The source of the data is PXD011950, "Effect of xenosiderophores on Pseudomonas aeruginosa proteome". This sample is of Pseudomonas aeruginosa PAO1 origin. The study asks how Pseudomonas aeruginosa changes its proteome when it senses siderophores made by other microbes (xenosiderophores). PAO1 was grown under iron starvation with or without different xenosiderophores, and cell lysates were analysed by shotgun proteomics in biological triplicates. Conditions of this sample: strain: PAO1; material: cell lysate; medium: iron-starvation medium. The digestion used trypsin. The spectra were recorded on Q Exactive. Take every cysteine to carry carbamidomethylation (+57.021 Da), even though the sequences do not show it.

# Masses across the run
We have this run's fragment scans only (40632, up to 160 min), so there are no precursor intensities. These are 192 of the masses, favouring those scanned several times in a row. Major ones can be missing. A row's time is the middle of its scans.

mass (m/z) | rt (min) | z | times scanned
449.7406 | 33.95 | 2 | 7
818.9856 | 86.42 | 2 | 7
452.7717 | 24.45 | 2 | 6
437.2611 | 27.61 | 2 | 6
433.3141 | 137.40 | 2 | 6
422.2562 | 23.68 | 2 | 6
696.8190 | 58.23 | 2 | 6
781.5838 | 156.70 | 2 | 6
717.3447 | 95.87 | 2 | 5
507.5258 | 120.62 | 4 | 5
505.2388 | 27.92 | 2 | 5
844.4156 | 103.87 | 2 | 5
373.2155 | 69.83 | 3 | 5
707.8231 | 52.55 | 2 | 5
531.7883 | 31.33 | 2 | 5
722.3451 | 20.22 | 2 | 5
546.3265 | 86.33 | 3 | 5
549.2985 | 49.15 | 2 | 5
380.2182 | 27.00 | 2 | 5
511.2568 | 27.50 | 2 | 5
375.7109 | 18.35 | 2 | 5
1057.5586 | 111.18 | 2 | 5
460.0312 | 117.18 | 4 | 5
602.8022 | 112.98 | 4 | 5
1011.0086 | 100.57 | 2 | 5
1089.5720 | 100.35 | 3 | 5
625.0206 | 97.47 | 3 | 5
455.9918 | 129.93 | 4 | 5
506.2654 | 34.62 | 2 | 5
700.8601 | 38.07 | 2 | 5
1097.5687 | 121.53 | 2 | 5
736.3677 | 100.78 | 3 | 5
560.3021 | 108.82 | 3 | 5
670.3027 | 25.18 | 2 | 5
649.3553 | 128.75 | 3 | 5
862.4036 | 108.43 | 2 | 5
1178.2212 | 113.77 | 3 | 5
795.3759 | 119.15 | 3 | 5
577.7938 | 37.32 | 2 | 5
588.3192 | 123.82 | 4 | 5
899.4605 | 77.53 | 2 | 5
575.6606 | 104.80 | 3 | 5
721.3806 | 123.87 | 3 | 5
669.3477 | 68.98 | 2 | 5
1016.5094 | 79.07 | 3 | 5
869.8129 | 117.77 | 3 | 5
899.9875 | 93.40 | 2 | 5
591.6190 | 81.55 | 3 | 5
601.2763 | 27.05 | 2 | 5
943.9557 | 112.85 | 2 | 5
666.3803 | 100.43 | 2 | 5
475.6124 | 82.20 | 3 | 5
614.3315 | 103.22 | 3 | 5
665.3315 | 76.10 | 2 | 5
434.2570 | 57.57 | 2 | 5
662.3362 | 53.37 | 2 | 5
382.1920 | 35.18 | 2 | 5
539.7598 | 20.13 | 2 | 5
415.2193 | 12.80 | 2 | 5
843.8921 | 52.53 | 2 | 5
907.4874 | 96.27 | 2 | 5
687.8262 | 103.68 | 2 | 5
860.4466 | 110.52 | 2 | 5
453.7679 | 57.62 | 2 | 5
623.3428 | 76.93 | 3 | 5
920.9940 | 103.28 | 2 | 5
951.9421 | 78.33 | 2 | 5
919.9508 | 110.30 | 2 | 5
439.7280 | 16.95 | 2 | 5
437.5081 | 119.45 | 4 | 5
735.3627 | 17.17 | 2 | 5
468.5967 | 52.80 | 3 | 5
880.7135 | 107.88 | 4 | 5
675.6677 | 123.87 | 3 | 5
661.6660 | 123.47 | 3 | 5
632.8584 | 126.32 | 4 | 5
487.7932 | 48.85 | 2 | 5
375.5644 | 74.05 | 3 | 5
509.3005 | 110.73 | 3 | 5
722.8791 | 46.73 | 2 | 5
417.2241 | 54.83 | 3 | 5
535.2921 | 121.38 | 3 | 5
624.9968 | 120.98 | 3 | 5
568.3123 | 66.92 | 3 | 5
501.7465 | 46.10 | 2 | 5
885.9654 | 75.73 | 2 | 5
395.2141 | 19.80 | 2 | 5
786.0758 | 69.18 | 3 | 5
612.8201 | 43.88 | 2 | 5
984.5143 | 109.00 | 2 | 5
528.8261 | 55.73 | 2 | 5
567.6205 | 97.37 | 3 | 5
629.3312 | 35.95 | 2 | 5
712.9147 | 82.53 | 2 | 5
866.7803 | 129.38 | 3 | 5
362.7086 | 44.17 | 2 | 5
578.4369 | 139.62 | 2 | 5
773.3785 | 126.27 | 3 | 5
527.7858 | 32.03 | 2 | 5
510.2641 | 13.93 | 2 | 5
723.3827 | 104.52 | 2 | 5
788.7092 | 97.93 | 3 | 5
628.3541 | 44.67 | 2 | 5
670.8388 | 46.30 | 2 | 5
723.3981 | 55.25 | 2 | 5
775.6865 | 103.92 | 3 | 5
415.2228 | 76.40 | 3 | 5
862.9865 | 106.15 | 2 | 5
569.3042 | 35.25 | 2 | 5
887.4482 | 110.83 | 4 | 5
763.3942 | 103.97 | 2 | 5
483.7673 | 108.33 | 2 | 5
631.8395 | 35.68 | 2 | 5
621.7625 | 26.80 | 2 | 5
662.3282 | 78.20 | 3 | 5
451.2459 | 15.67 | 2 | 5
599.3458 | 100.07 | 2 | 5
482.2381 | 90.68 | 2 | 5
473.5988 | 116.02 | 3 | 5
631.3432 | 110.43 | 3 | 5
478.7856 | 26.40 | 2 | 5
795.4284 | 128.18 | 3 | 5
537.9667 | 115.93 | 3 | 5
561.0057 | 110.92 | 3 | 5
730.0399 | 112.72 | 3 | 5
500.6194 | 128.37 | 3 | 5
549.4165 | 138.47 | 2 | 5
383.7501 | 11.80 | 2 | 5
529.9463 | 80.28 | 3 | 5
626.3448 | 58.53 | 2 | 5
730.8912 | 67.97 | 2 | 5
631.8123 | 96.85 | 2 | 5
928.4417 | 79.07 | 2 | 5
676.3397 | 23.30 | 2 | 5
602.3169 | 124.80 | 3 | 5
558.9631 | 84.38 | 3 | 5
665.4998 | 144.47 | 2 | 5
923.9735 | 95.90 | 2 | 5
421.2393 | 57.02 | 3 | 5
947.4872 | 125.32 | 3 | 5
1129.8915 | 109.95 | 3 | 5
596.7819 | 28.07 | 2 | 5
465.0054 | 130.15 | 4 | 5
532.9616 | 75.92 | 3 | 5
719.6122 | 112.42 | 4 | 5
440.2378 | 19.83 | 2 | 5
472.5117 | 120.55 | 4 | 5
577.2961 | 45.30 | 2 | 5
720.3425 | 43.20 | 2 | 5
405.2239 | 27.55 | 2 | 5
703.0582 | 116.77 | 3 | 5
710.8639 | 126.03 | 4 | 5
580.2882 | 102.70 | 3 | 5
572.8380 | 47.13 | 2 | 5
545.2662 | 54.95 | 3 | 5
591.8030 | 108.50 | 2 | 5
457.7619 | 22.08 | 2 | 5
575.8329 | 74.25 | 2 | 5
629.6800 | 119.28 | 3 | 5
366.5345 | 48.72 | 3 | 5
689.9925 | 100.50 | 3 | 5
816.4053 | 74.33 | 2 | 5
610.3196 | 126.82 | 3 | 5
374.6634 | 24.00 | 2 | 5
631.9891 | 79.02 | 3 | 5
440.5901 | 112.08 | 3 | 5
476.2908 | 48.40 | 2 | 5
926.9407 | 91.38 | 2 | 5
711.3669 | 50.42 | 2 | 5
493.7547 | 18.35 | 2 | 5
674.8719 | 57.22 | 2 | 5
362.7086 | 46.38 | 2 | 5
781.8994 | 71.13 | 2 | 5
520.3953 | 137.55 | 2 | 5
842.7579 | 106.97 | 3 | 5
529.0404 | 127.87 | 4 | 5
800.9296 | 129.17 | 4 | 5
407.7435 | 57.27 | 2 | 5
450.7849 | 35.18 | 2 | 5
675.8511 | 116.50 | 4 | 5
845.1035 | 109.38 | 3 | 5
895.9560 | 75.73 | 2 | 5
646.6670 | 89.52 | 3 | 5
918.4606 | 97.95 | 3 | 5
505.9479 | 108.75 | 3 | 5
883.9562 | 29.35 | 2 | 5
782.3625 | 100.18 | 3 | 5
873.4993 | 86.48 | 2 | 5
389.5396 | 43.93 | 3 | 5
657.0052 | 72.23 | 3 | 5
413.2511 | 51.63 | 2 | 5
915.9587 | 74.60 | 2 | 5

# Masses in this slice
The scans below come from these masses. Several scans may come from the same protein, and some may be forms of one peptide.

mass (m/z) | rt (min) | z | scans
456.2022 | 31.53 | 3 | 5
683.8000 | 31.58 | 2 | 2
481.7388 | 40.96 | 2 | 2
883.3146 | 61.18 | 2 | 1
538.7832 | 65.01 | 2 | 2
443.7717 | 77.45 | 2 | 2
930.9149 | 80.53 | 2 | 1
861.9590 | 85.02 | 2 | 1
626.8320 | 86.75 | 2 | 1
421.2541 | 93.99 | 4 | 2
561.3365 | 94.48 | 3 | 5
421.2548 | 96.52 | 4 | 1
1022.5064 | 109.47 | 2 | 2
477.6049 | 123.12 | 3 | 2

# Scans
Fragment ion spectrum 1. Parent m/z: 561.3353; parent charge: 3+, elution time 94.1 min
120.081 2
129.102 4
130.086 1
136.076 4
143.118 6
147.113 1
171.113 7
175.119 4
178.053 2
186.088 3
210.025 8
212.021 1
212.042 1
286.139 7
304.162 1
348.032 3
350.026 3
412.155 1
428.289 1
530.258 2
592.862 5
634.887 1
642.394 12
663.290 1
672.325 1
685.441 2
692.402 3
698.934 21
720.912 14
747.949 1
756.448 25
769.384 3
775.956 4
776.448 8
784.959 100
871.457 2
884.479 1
Annotation: 129.102 -> y1-18 | 130.086 -> y1-17 | 143.118 -> a2 | 147.113 -> y1 | 171.113 -> b2 | 286.139 -> b3 | 428.289 -> y4 | 592.862 -> y10^2 | 642.394 -> y11^2 | 685.441 -> y6 | 698.934 -> y12^2 | 756.448 -> y13^2 | 775.956 -> y14-18^2 | 776.448 -> y14-17^2 | 784.959 -> y14^2
Interpretation: IGDLVTIRETRPLAK
How sure: confident
Runners-up: none close
From: Small ribosomal subunit protein uS17 (rpsQ, Q9HWE4)

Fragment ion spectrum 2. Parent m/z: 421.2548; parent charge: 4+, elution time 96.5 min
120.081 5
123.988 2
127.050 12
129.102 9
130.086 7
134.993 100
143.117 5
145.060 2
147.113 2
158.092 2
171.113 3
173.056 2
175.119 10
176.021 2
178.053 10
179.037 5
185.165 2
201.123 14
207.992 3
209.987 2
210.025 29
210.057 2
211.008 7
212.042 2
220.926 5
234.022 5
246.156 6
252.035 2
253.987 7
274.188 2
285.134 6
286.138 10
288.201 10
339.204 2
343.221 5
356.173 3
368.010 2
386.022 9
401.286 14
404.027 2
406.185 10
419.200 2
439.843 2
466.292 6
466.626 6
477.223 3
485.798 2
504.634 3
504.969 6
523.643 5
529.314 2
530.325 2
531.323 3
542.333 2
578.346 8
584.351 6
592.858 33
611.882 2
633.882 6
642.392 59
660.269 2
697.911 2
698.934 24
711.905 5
The same neutral mass as scan 1, at another charge, but 2 min later. The peaks in common include scan 1's b2, b3, y1, y10^2, y11^2 and y12^2.
Annotation: 129.102 -> y1-18 | 130.086 -> y1-17 | 143.117 -> a2 | 147.113 -> y1 | 171.113 -> b2 | 201.123 -> y2-17 | 286.138 -> b3 | 343.221 -> y6^2 | 466.292 -> y12^3 | 466.626 -> y12^3 isotope | 485.798 -> y8^2 | 504.634 -> y13^3 | 523.643 -> y14^3 | 542.333 -> y9^2 | 584.351 -> y10-17^2 | 592.858 -> y10^2 | 633.882 -> y11-17^2 | 642.392 -> y11^2 | 698.934 -> y12^2
Interpretation: IGDLVTIRETRPLAK
How sure: confident
Runners-up: none close
From: Small ribosomal subunit protein uS17 (rpsQ, Q9HWE4)

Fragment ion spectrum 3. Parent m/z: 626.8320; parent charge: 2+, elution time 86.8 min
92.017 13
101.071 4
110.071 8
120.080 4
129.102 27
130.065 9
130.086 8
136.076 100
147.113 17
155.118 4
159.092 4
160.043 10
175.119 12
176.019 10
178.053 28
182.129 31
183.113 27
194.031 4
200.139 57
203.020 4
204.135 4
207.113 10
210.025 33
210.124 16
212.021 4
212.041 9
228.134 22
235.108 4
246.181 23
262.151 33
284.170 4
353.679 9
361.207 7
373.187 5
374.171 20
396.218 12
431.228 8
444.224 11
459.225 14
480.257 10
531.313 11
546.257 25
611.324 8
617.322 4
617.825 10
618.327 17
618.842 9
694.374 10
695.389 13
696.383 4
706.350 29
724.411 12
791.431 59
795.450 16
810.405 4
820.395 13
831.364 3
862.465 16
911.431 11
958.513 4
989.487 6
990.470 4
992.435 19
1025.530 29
Annotation: 101.071 -> a1 | 129.102 -> y1-18 | 130.086 -> y1-17 | 136.076 -> imm. Y | 147.113 -> y1 | 200.139 -> a2 | 207.113 -> int(YA-28) | 210.124 -> b2-18 | 228.134 -> b2 | 235.108 -> int(YA) | 246.181 -> y2 | 361.207 -> y3 | 373.187 -> b3-18 | 374.171 -> b3-17 | 396.218 -> y7^2 | 431.228 -> int(VYAP) | 444.224 -> b4-18 | 531.313 -> y5 | 546.257 -> int(PYGLD) | 617.825 -> prec-18^2 | 694.374 -> y6 | 791.431 -> y7 | 862.465 -> y8 | 1025.530 -> y9
Interpretation: QVYAPYGLDVK
How sure: confident
Runners-up: none close
From: Amino acid abc transporter substrate-binding paat family protein (PA5472, Q9HT98)

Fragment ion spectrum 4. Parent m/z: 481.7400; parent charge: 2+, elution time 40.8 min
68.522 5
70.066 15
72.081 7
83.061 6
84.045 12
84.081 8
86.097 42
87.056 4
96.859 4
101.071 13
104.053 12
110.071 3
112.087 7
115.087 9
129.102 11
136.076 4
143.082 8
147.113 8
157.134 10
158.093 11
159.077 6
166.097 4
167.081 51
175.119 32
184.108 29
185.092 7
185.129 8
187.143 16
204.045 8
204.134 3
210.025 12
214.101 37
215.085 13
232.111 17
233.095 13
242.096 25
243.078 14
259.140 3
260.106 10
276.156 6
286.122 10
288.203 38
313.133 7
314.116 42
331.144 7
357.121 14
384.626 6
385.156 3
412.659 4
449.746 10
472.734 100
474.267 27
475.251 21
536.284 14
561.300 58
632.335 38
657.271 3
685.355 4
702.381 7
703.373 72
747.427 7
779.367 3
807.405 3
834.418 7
Annotation: 84.045 -> imm. E-18 | 86.097 -> imm. L/I | 101.071 -> a1 | 104.053 -> imm. M | 112.087 -> imm. R-17 | 115.087 -> int(AA-28) | 143.082 -> int(AA) | 158.093 -> y1-17 | 159.077 -> int(AS) | 175.119 -> y1 | 232.111 -> a2 | 242.096 -> b2-18 | 243.078 -> b2-17 | 260.106 -> b2 | 288.203 -> y2 | 313.133 -> b3-18 | 314.116 -> b3-17 | 331.144 -> b3 | 385.156 -> b4-17 | 472.734 -> prec-18^2 | 474.267 -> y4 | 561.300 -> y5 | 632.335 -> y6 | 657.271 -> b7-18 | 703.373 -> y7 | 834.418 -> y8
Interpretation: QMAASGELR
How sure: confident
Runners-up: none close
From: Amino acid abc transporter substrate-binding paat family protein (PA5472, Q9HT98)

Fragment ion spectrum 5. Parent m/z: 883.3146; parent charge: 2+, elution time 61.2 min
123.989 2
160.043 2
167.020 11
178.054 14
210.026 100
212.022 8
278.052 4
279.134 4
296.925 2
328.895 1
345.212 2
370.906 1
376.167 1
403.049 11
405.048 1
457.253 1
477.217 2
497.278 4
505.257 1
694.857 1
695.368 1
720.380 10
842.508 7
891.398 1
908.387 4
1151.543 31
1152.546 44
Annotation: none made
Interpretation: no confident match

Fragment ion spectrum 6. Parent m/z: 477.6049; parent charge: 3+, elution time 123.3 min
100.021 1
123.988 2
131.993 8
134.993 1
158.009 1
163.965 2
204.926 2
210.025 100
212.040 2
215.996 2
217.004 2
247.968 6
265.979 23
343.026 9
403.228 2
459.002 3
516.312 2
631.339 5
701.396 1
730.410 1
Annotation: 403.228 -> y3 | 516.312 -> y4 | 631.339 -> y5 | 701.396 -> b6 | 730.410 -> y6
Interpretation: TKAWTLVDIVER
How sure: probable
Runners-up: none close
From: Small ribosomal subunit protein uS17 (rpsQ, Q9HWE4)

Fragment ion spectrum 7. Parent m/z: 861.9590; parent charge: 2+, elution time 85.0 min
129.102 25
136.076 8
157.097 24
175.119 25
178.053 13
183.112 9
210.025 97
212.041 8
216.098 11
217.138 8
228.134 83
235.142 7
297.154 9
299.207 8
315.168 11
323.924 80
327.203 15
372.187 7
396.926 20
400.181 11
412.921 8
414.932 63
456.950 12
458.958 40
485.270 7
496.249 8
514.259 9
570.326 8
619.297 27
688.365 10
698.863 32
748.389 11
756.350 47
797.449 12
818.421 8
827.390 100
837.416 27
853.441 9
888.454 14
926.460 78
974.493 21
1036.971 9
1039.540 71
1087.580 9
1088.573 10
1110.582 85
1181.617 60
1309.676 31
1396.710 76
Annotation: none made
Interpretation: unidentified

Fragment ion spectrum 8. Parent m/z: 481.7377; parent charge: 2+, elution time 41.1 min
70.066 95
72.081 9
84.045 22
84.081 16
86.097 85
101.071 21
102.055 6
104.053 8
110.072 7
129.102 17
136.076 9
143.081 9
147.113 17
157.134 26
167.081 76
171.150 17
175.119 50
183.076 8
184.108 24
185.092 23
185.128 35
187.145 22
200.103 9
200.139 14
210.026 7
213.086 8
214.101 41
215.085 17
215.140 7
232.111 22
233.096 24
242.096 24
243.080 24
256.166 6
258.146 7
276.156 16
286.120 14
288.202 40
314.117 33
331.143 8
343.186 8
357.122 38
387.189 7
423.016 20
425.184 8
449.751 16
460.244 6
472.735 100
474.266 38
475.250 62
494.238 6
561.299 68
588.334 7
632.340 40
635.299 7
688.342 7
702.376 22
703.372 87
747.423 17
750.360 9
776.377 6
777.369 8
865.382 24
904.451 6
Same precursor as scan 4 and at about the same time. The peaks in common include that scan's b3, y1, y2, y4, y5, y6 and y7.
Annotation: 84.045 -> imm. E-18 | 86.097 -> imm. L/I | 101.071 -> a1 | 102.055 -> imm. E | 104.053 -> imm. M | 143.081 -> int(AA) | 175.119 -> y1 | 232.111 -> a2 | 242.096 -> b2-18 | 243.080 -> b2-17 | 288.202 -> y2 | 314.117 -> b3-17 | 331.143 -> b3 | 343.186 -> y7-18^2 | 387.189 -> int(SGEL) | 472.735 -> prec-18^2 | 474.266 -> y4 | 561.299 -> y5 | 632.340 -> y6 | 703.372 -> y7
Interpretation: QMAASGELR
How sure: confident
Runners-up: none close
From: Amino acid abc transporter substrate-binding paat family protein (PA5472, Q9HT98)

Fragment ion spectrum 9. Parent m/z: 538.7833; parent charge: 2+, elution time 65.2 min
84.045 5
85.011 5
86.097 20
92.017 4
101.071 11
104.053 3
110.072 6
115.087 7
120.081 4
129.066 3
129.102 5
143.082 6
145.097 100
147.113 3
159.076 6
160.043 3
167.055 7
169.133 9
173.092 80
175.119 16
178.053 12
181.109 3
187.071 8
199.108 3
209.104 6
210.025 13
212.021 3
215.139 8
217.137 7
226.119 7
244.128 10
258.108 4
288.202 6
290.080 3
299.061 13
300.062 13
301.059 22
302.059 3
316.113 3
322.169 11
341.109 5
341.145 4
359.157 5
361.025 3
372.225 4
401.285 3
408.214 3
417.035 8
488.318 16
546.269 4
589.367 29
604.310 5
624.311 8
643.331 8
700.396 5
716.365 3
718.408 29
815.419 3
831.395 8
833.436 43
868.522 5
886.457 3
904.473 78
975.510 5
Annotation: 84.045 -> imm. E-18 | 86.097 -> imm. L/I | 115.087 -> int(AA-28) | 143.082 -> int(AA) | 145.097 -> a2 | 159.076 -> int(AD-28) | 173.092 -> b2 | 175.119 -> y1 | 187.071 -> int(AD) | 226.119 -> b3-18 | 244.128 -> b3 | 258.108 -> int(AAD) | 288.202 -> y2 | 316.113 -> int(ADE) | 341.145 -> b4-18 | 359.157 -> b4 | 401.285 -> y3 | 408.214 -> y7-18^2 | 488.318 -> y4 | 589.367 -> y5 | 700.396 -> y6-18 | 718.408 -> y6 | 815.419 -> y7-18 | 833.436 -> y7 | 886.457 -> y8-18 | 904.473 -> y8 | 975.510 -> y9
Interpretation: TAADETSLLR
How sure: confident
Runners-up: none close
From: SPOR domain-containing protein (PA5037, Q9HUD4)

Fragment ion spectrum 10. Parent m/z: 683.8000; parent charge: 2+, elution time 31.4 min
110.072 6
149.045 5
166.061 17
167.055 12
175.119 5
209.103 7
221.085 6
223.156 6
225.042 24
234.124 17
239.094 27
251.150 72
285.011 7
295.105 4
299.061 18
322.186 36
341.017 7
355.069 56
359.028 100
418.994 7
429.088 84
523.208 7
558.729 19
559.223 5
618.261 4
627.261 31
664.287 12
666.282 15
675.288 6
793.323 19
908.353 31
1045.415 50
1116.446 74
Annotation: 110.072 -> imm. H | 175.119 -> y1 | 209.103 -> int(HA) | 223.156 -> a2 | 251.150 -> b2 | 322.186 -> b3 | 523.208 -> y8^2 | 558.729 -> y9^2 | 627.261 -> y10^2 | 664.287 -> y5 | 675.288 -> prec-17^2 | 793.323 -> y6 | 908.353 -> y7 | 1045.415 -> y8 | 1116.446 -> y9
Interpretation: LHAHDESNQCR
How sure: confident
Runners-up: none close
From: Small ribosomal subunit protein uS17 (rpsQ, Q9HWE4)

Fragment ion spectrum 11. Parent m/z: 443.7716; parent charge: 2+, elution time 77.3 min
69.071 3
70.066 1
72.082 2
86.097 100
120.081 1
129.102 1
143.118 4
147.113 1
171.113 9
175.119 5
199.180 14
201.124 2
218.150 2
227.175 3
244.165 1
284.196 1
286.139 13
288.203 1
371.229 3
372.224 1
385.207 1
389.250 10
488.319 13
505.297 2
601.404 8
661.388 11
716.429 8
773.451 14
Annotation: 72.082 -> imm. V | 86.097 -> imm. L/I | 143.118 -> a2 | 171.113 -> b2 | 175.119 -> y1 | 201.124 -> int(VT) | 286.139 -> b3 | 288.203 -> y2 | 372.224 -> y3-17 | 385.207 -> int(GDLV) | 389.250 -> y3 | 488.319 -> y4 | 601.404 -> y5 | 716.429 -> y6 | 773.451 -> y7
Interpretation: IGDLVTIR
How sure: confident
Runners-up: none close
From: Small ribosomal subunit protein uS17 (rpsQ, Q9HWE4)

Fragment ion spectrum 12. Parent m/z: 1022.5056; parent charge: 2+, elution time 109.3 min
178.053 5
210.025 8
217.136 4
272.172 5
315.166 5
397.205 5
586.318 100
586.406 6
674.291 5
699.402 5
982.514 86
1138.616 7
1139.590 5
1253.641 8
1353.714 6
Annotation: 217.136 -> a2 | 315.166 -> y3-18 | 397.205 -> int(PGEI) | 586.318 -> y6 | 674.291 -> b7-18 | 699.402 -> y7 | 982.514 -> y10 | 1138.616 -> y12 | 1253.641 -> y13
Interpretation: LMTAGSMVDGVPGEIPGVEGK
How sure: probable
Runners-up: none close
From: Amino acid abc transporter substrate-binding paat family protein (PA5472, Q9HT98)

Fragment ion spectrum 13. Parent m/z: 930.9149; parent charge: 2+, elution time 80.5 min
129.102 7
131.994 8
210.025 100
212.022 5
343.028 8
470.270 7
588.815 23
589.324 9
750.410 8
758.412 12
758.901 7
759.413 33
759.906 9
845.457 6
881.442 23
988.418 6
Annotation: 470.270 -> b5
Interpretation: VEAGLVEETDFDDEHR
How sure: unlikely
Runners-up: none close
From: Aminoglycoside 3'-phosphotransferase (aph(3')-II, A0ABD7JY21), if the peptide is right

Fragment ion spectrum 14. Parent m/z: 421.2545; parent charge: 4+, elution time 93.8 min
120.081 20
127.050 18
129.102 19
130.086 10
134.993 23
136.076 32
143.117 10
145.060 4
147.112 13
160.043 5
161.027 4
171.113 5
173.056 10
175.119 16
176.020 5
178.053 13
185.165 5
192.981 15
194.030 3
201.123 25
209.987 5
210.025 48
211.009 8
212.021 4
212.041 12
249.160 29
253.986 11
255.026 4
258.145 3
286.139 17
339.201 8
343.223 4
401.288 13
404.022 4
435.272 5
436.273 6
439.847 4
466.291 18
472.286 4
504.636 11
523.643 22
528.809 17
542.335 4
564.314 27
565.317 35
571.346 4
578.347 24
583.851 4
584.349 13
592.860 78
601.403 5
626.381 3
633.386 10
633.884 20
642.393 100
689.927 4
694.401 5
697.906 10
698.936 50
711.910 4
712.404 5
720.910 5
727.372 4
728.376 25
Same precursor as scan 2, but 3 min earlier. Shared peaks include scan 2's y6^2, y9^2, y10^2, y11^2, y12^2, y12^3, y13^3 and y14^3.
Annotation: 129.102 -> y1-18 | 130.086 -> y1-17 | 143.117 -> a2 | 145.060 -> int(GD-28) | 147.112 -> y1 | 171.113 -> b2 | 173.056 -> int(GD) | 201.123 -> y2-17 | 258.145 -> a3 | 286.139 -> b3 | 343.223 -> y6^2 | 466.291 -> y12^3 | 504.636 -> y13^3 | 523.643 -> y14^3 | 542.335 -> y9^2 | 583.851 -> y10-18^2 | 584.349 -> y10-17^2 | 592.860 -> y10^2 | 633.386 -> y11-18^2 | 633.884 -> y11-17^2 | 642.393 -> y11^2 | 689.927 -> y12-18^2 | 698.936 -> y12^2
Interpretation: IGDLVTIRETRPLAK
How sure: confident
Runners-up: none close
From: Small ribosomal subunit protein uS17 (rpsQ, Q9HWE4)

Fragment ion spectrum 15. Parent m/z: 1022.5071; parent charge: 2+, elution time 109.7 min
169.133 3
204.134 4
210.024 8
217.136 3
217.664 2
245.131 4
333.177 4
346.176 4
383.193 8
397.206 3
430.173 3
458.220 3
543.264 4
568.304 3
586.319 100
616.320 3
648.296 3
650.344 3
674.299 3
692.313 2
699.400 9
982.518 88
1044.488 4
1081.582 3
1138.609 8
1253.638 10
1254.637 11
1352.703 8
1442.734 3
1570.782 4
The same precursor as scan 12 and at about the same time. Recurring here: scan 12's y6, y7, y10, y12 and y13.
Annotation: 204.134 -> y2 | 217.136 -> a2 | 245.131 -> b2 | 333.177 -> y3 | 346.176 -> b3 | 383.193 -> int(VPGE) | 397.206 -> int(PGEI) | 543.264 -> b6-18 | 568.304 -> y6-18 | 586.319 -> y6 | 674.299 -> b7-18 | 692.313 -> b7 | 699.400 -> y7 | 982.518 -> y10 | 1044.488 -> b11-18 | 1081.582 -> y11 | 1138.609 -> y12 | 1253.638 -> y13 | 1254.637 -> y13 isotope | 1352.703 -> y14 | 1570.782 -> y16
Interpretation: LMTAGSMVDGVPGEIPGVEGK
How sure: confident
Runners-up: none close
From: Amino acid abc transporter substrate-binding paat family protein (PA5472, Q9HT98)

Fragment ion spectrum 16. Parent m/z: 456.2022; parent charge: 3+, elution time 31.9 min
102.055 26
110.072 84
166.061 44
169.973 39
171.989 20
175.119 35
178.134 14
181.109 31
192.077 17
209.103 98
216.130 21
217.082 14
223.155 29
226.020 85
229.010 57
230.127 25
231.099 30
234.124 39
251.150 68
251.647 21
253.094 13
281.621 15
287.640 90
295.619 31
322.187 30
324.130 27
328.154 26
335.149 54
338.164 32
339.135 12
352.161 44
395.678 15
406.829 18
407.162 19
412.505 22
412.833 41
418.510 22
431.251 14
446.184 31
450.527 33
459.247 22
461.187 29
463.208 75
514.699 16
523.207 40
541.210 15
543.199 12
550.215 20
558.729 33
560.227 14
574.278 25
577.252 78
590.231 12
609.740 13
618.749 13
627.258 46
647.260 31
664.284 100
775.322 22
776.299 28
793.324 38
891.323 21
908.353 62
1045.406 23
Same neutral mass as scan 10, at another charge. The peaks in common include that scan's y1, y5, y6, y7, y8, y8^2, y9^2 and y10^2.
Annotation: 102.055 -> imm. E | 110.072 -> imm. H | 175.119 -> y1 | 181.109 -> int(HA-28) | 209.103 -> int(HA) | 217.082 -> int(ES) | 223.155 -> a2 | 230.127 -> b4^2 | 251.150 -> b2 | 253.094 -> int(HD) | 287.640 -> b5^2 | 322.187 -> b3 | 324.130 -> y5-17^2 | 335.149 -> y2 | 352.161 -> b6^2 | 395.678 -> b7^2 | 418.510 -> y10^3 | 431.251 -> a4 | 446.184 -> y3-17 | 450.527 -> prec-17^3 | 459.247 -> b4 | 461.187 -> int(HAHD) | 463.208 -> y3 | 514.699 -> y8-17^2 | 523.207 -> y8^2 | 550.215 -> y9-17^2 | 558.729 -> y9^2 | 560.227 -> y4-17 | 574.278 -> b5 | 577.252 -> y4 | 618.749 -> y10-17^2 | 627.258 -> y10^2 | 647.260 -> y5-17 | 664.284 -> y5 | 775.322 -> y6-18 | 776.299 -> y6-17 | 793.324 -> y6 | 891.323 -> y7-17 | 908.353 -> y7 | 1045.406 -> y8
Interpretation: LHAHDESNQCR
How sure: confident
Runners-up: none close
From: Small ribosomal subunit protein uS17 (rpsQ, Q9HWE4)

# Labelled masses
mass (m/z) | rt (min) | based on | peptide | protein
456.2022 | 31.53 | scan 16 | LHAHDESNQCR | rpsQ
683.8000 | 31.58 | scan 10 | LHAHDESNQCR | rpsQ
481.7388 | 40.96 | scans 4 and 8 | QMAASGELR | Amino acid abc transporter substrate-binding paat family protein (Q9HT98)
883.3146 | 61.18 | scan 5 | unlabelled | -
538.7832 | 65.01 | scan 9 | TAADETSLLR | SPOR domain-containing protein (Q9HUD4)
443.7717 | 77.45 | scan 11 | IGDLVTIR | rpsQ
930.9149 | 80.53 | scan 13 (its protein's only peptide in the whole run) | VEAGLVEETDFDDEHR (only a guess) | aph(3')-II, if the peptide is right (rests on one peptide)
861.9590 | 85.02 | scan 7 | unlabelled | -
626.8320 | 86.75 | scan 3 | QVYAPYGLDVK | Amino acid abc transporter substrate-binding paat family protein (Q9HT98)
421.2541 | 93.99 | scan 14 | IGDLVTIRETRPLAK | rpsQ
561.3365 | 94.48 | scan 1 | IGDLVTIRETRPLAK | rpsQ
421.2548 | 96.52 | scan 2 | IGDLVTIRETRPLAK | rpsQ
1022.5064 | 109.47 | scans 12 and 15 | LMTAGSMVDGVPGEIPGVEGK | Amino acid abc transporter substrate-binding paat family protein (Q9HT98)
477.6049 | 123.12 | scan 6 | TKAWTLVDIVER | rpsQ

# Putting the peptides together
- Scans 1, 2, 6, 10, 11, 14 and 16: 4 peptides of Small ribosomal subunit protein uS17 (rpsQ, Q9HWE4). These scans cover residues 47-84 of its 88 residues.
- Scans 3, 4, 8, 12 and 15: 3 peptides of Amino acid abc transporter substrate-binding paat family protein (PA5472, Q9HT98). These scans cover residues 69-79, 91-111 and 238-246 of its 266 residues.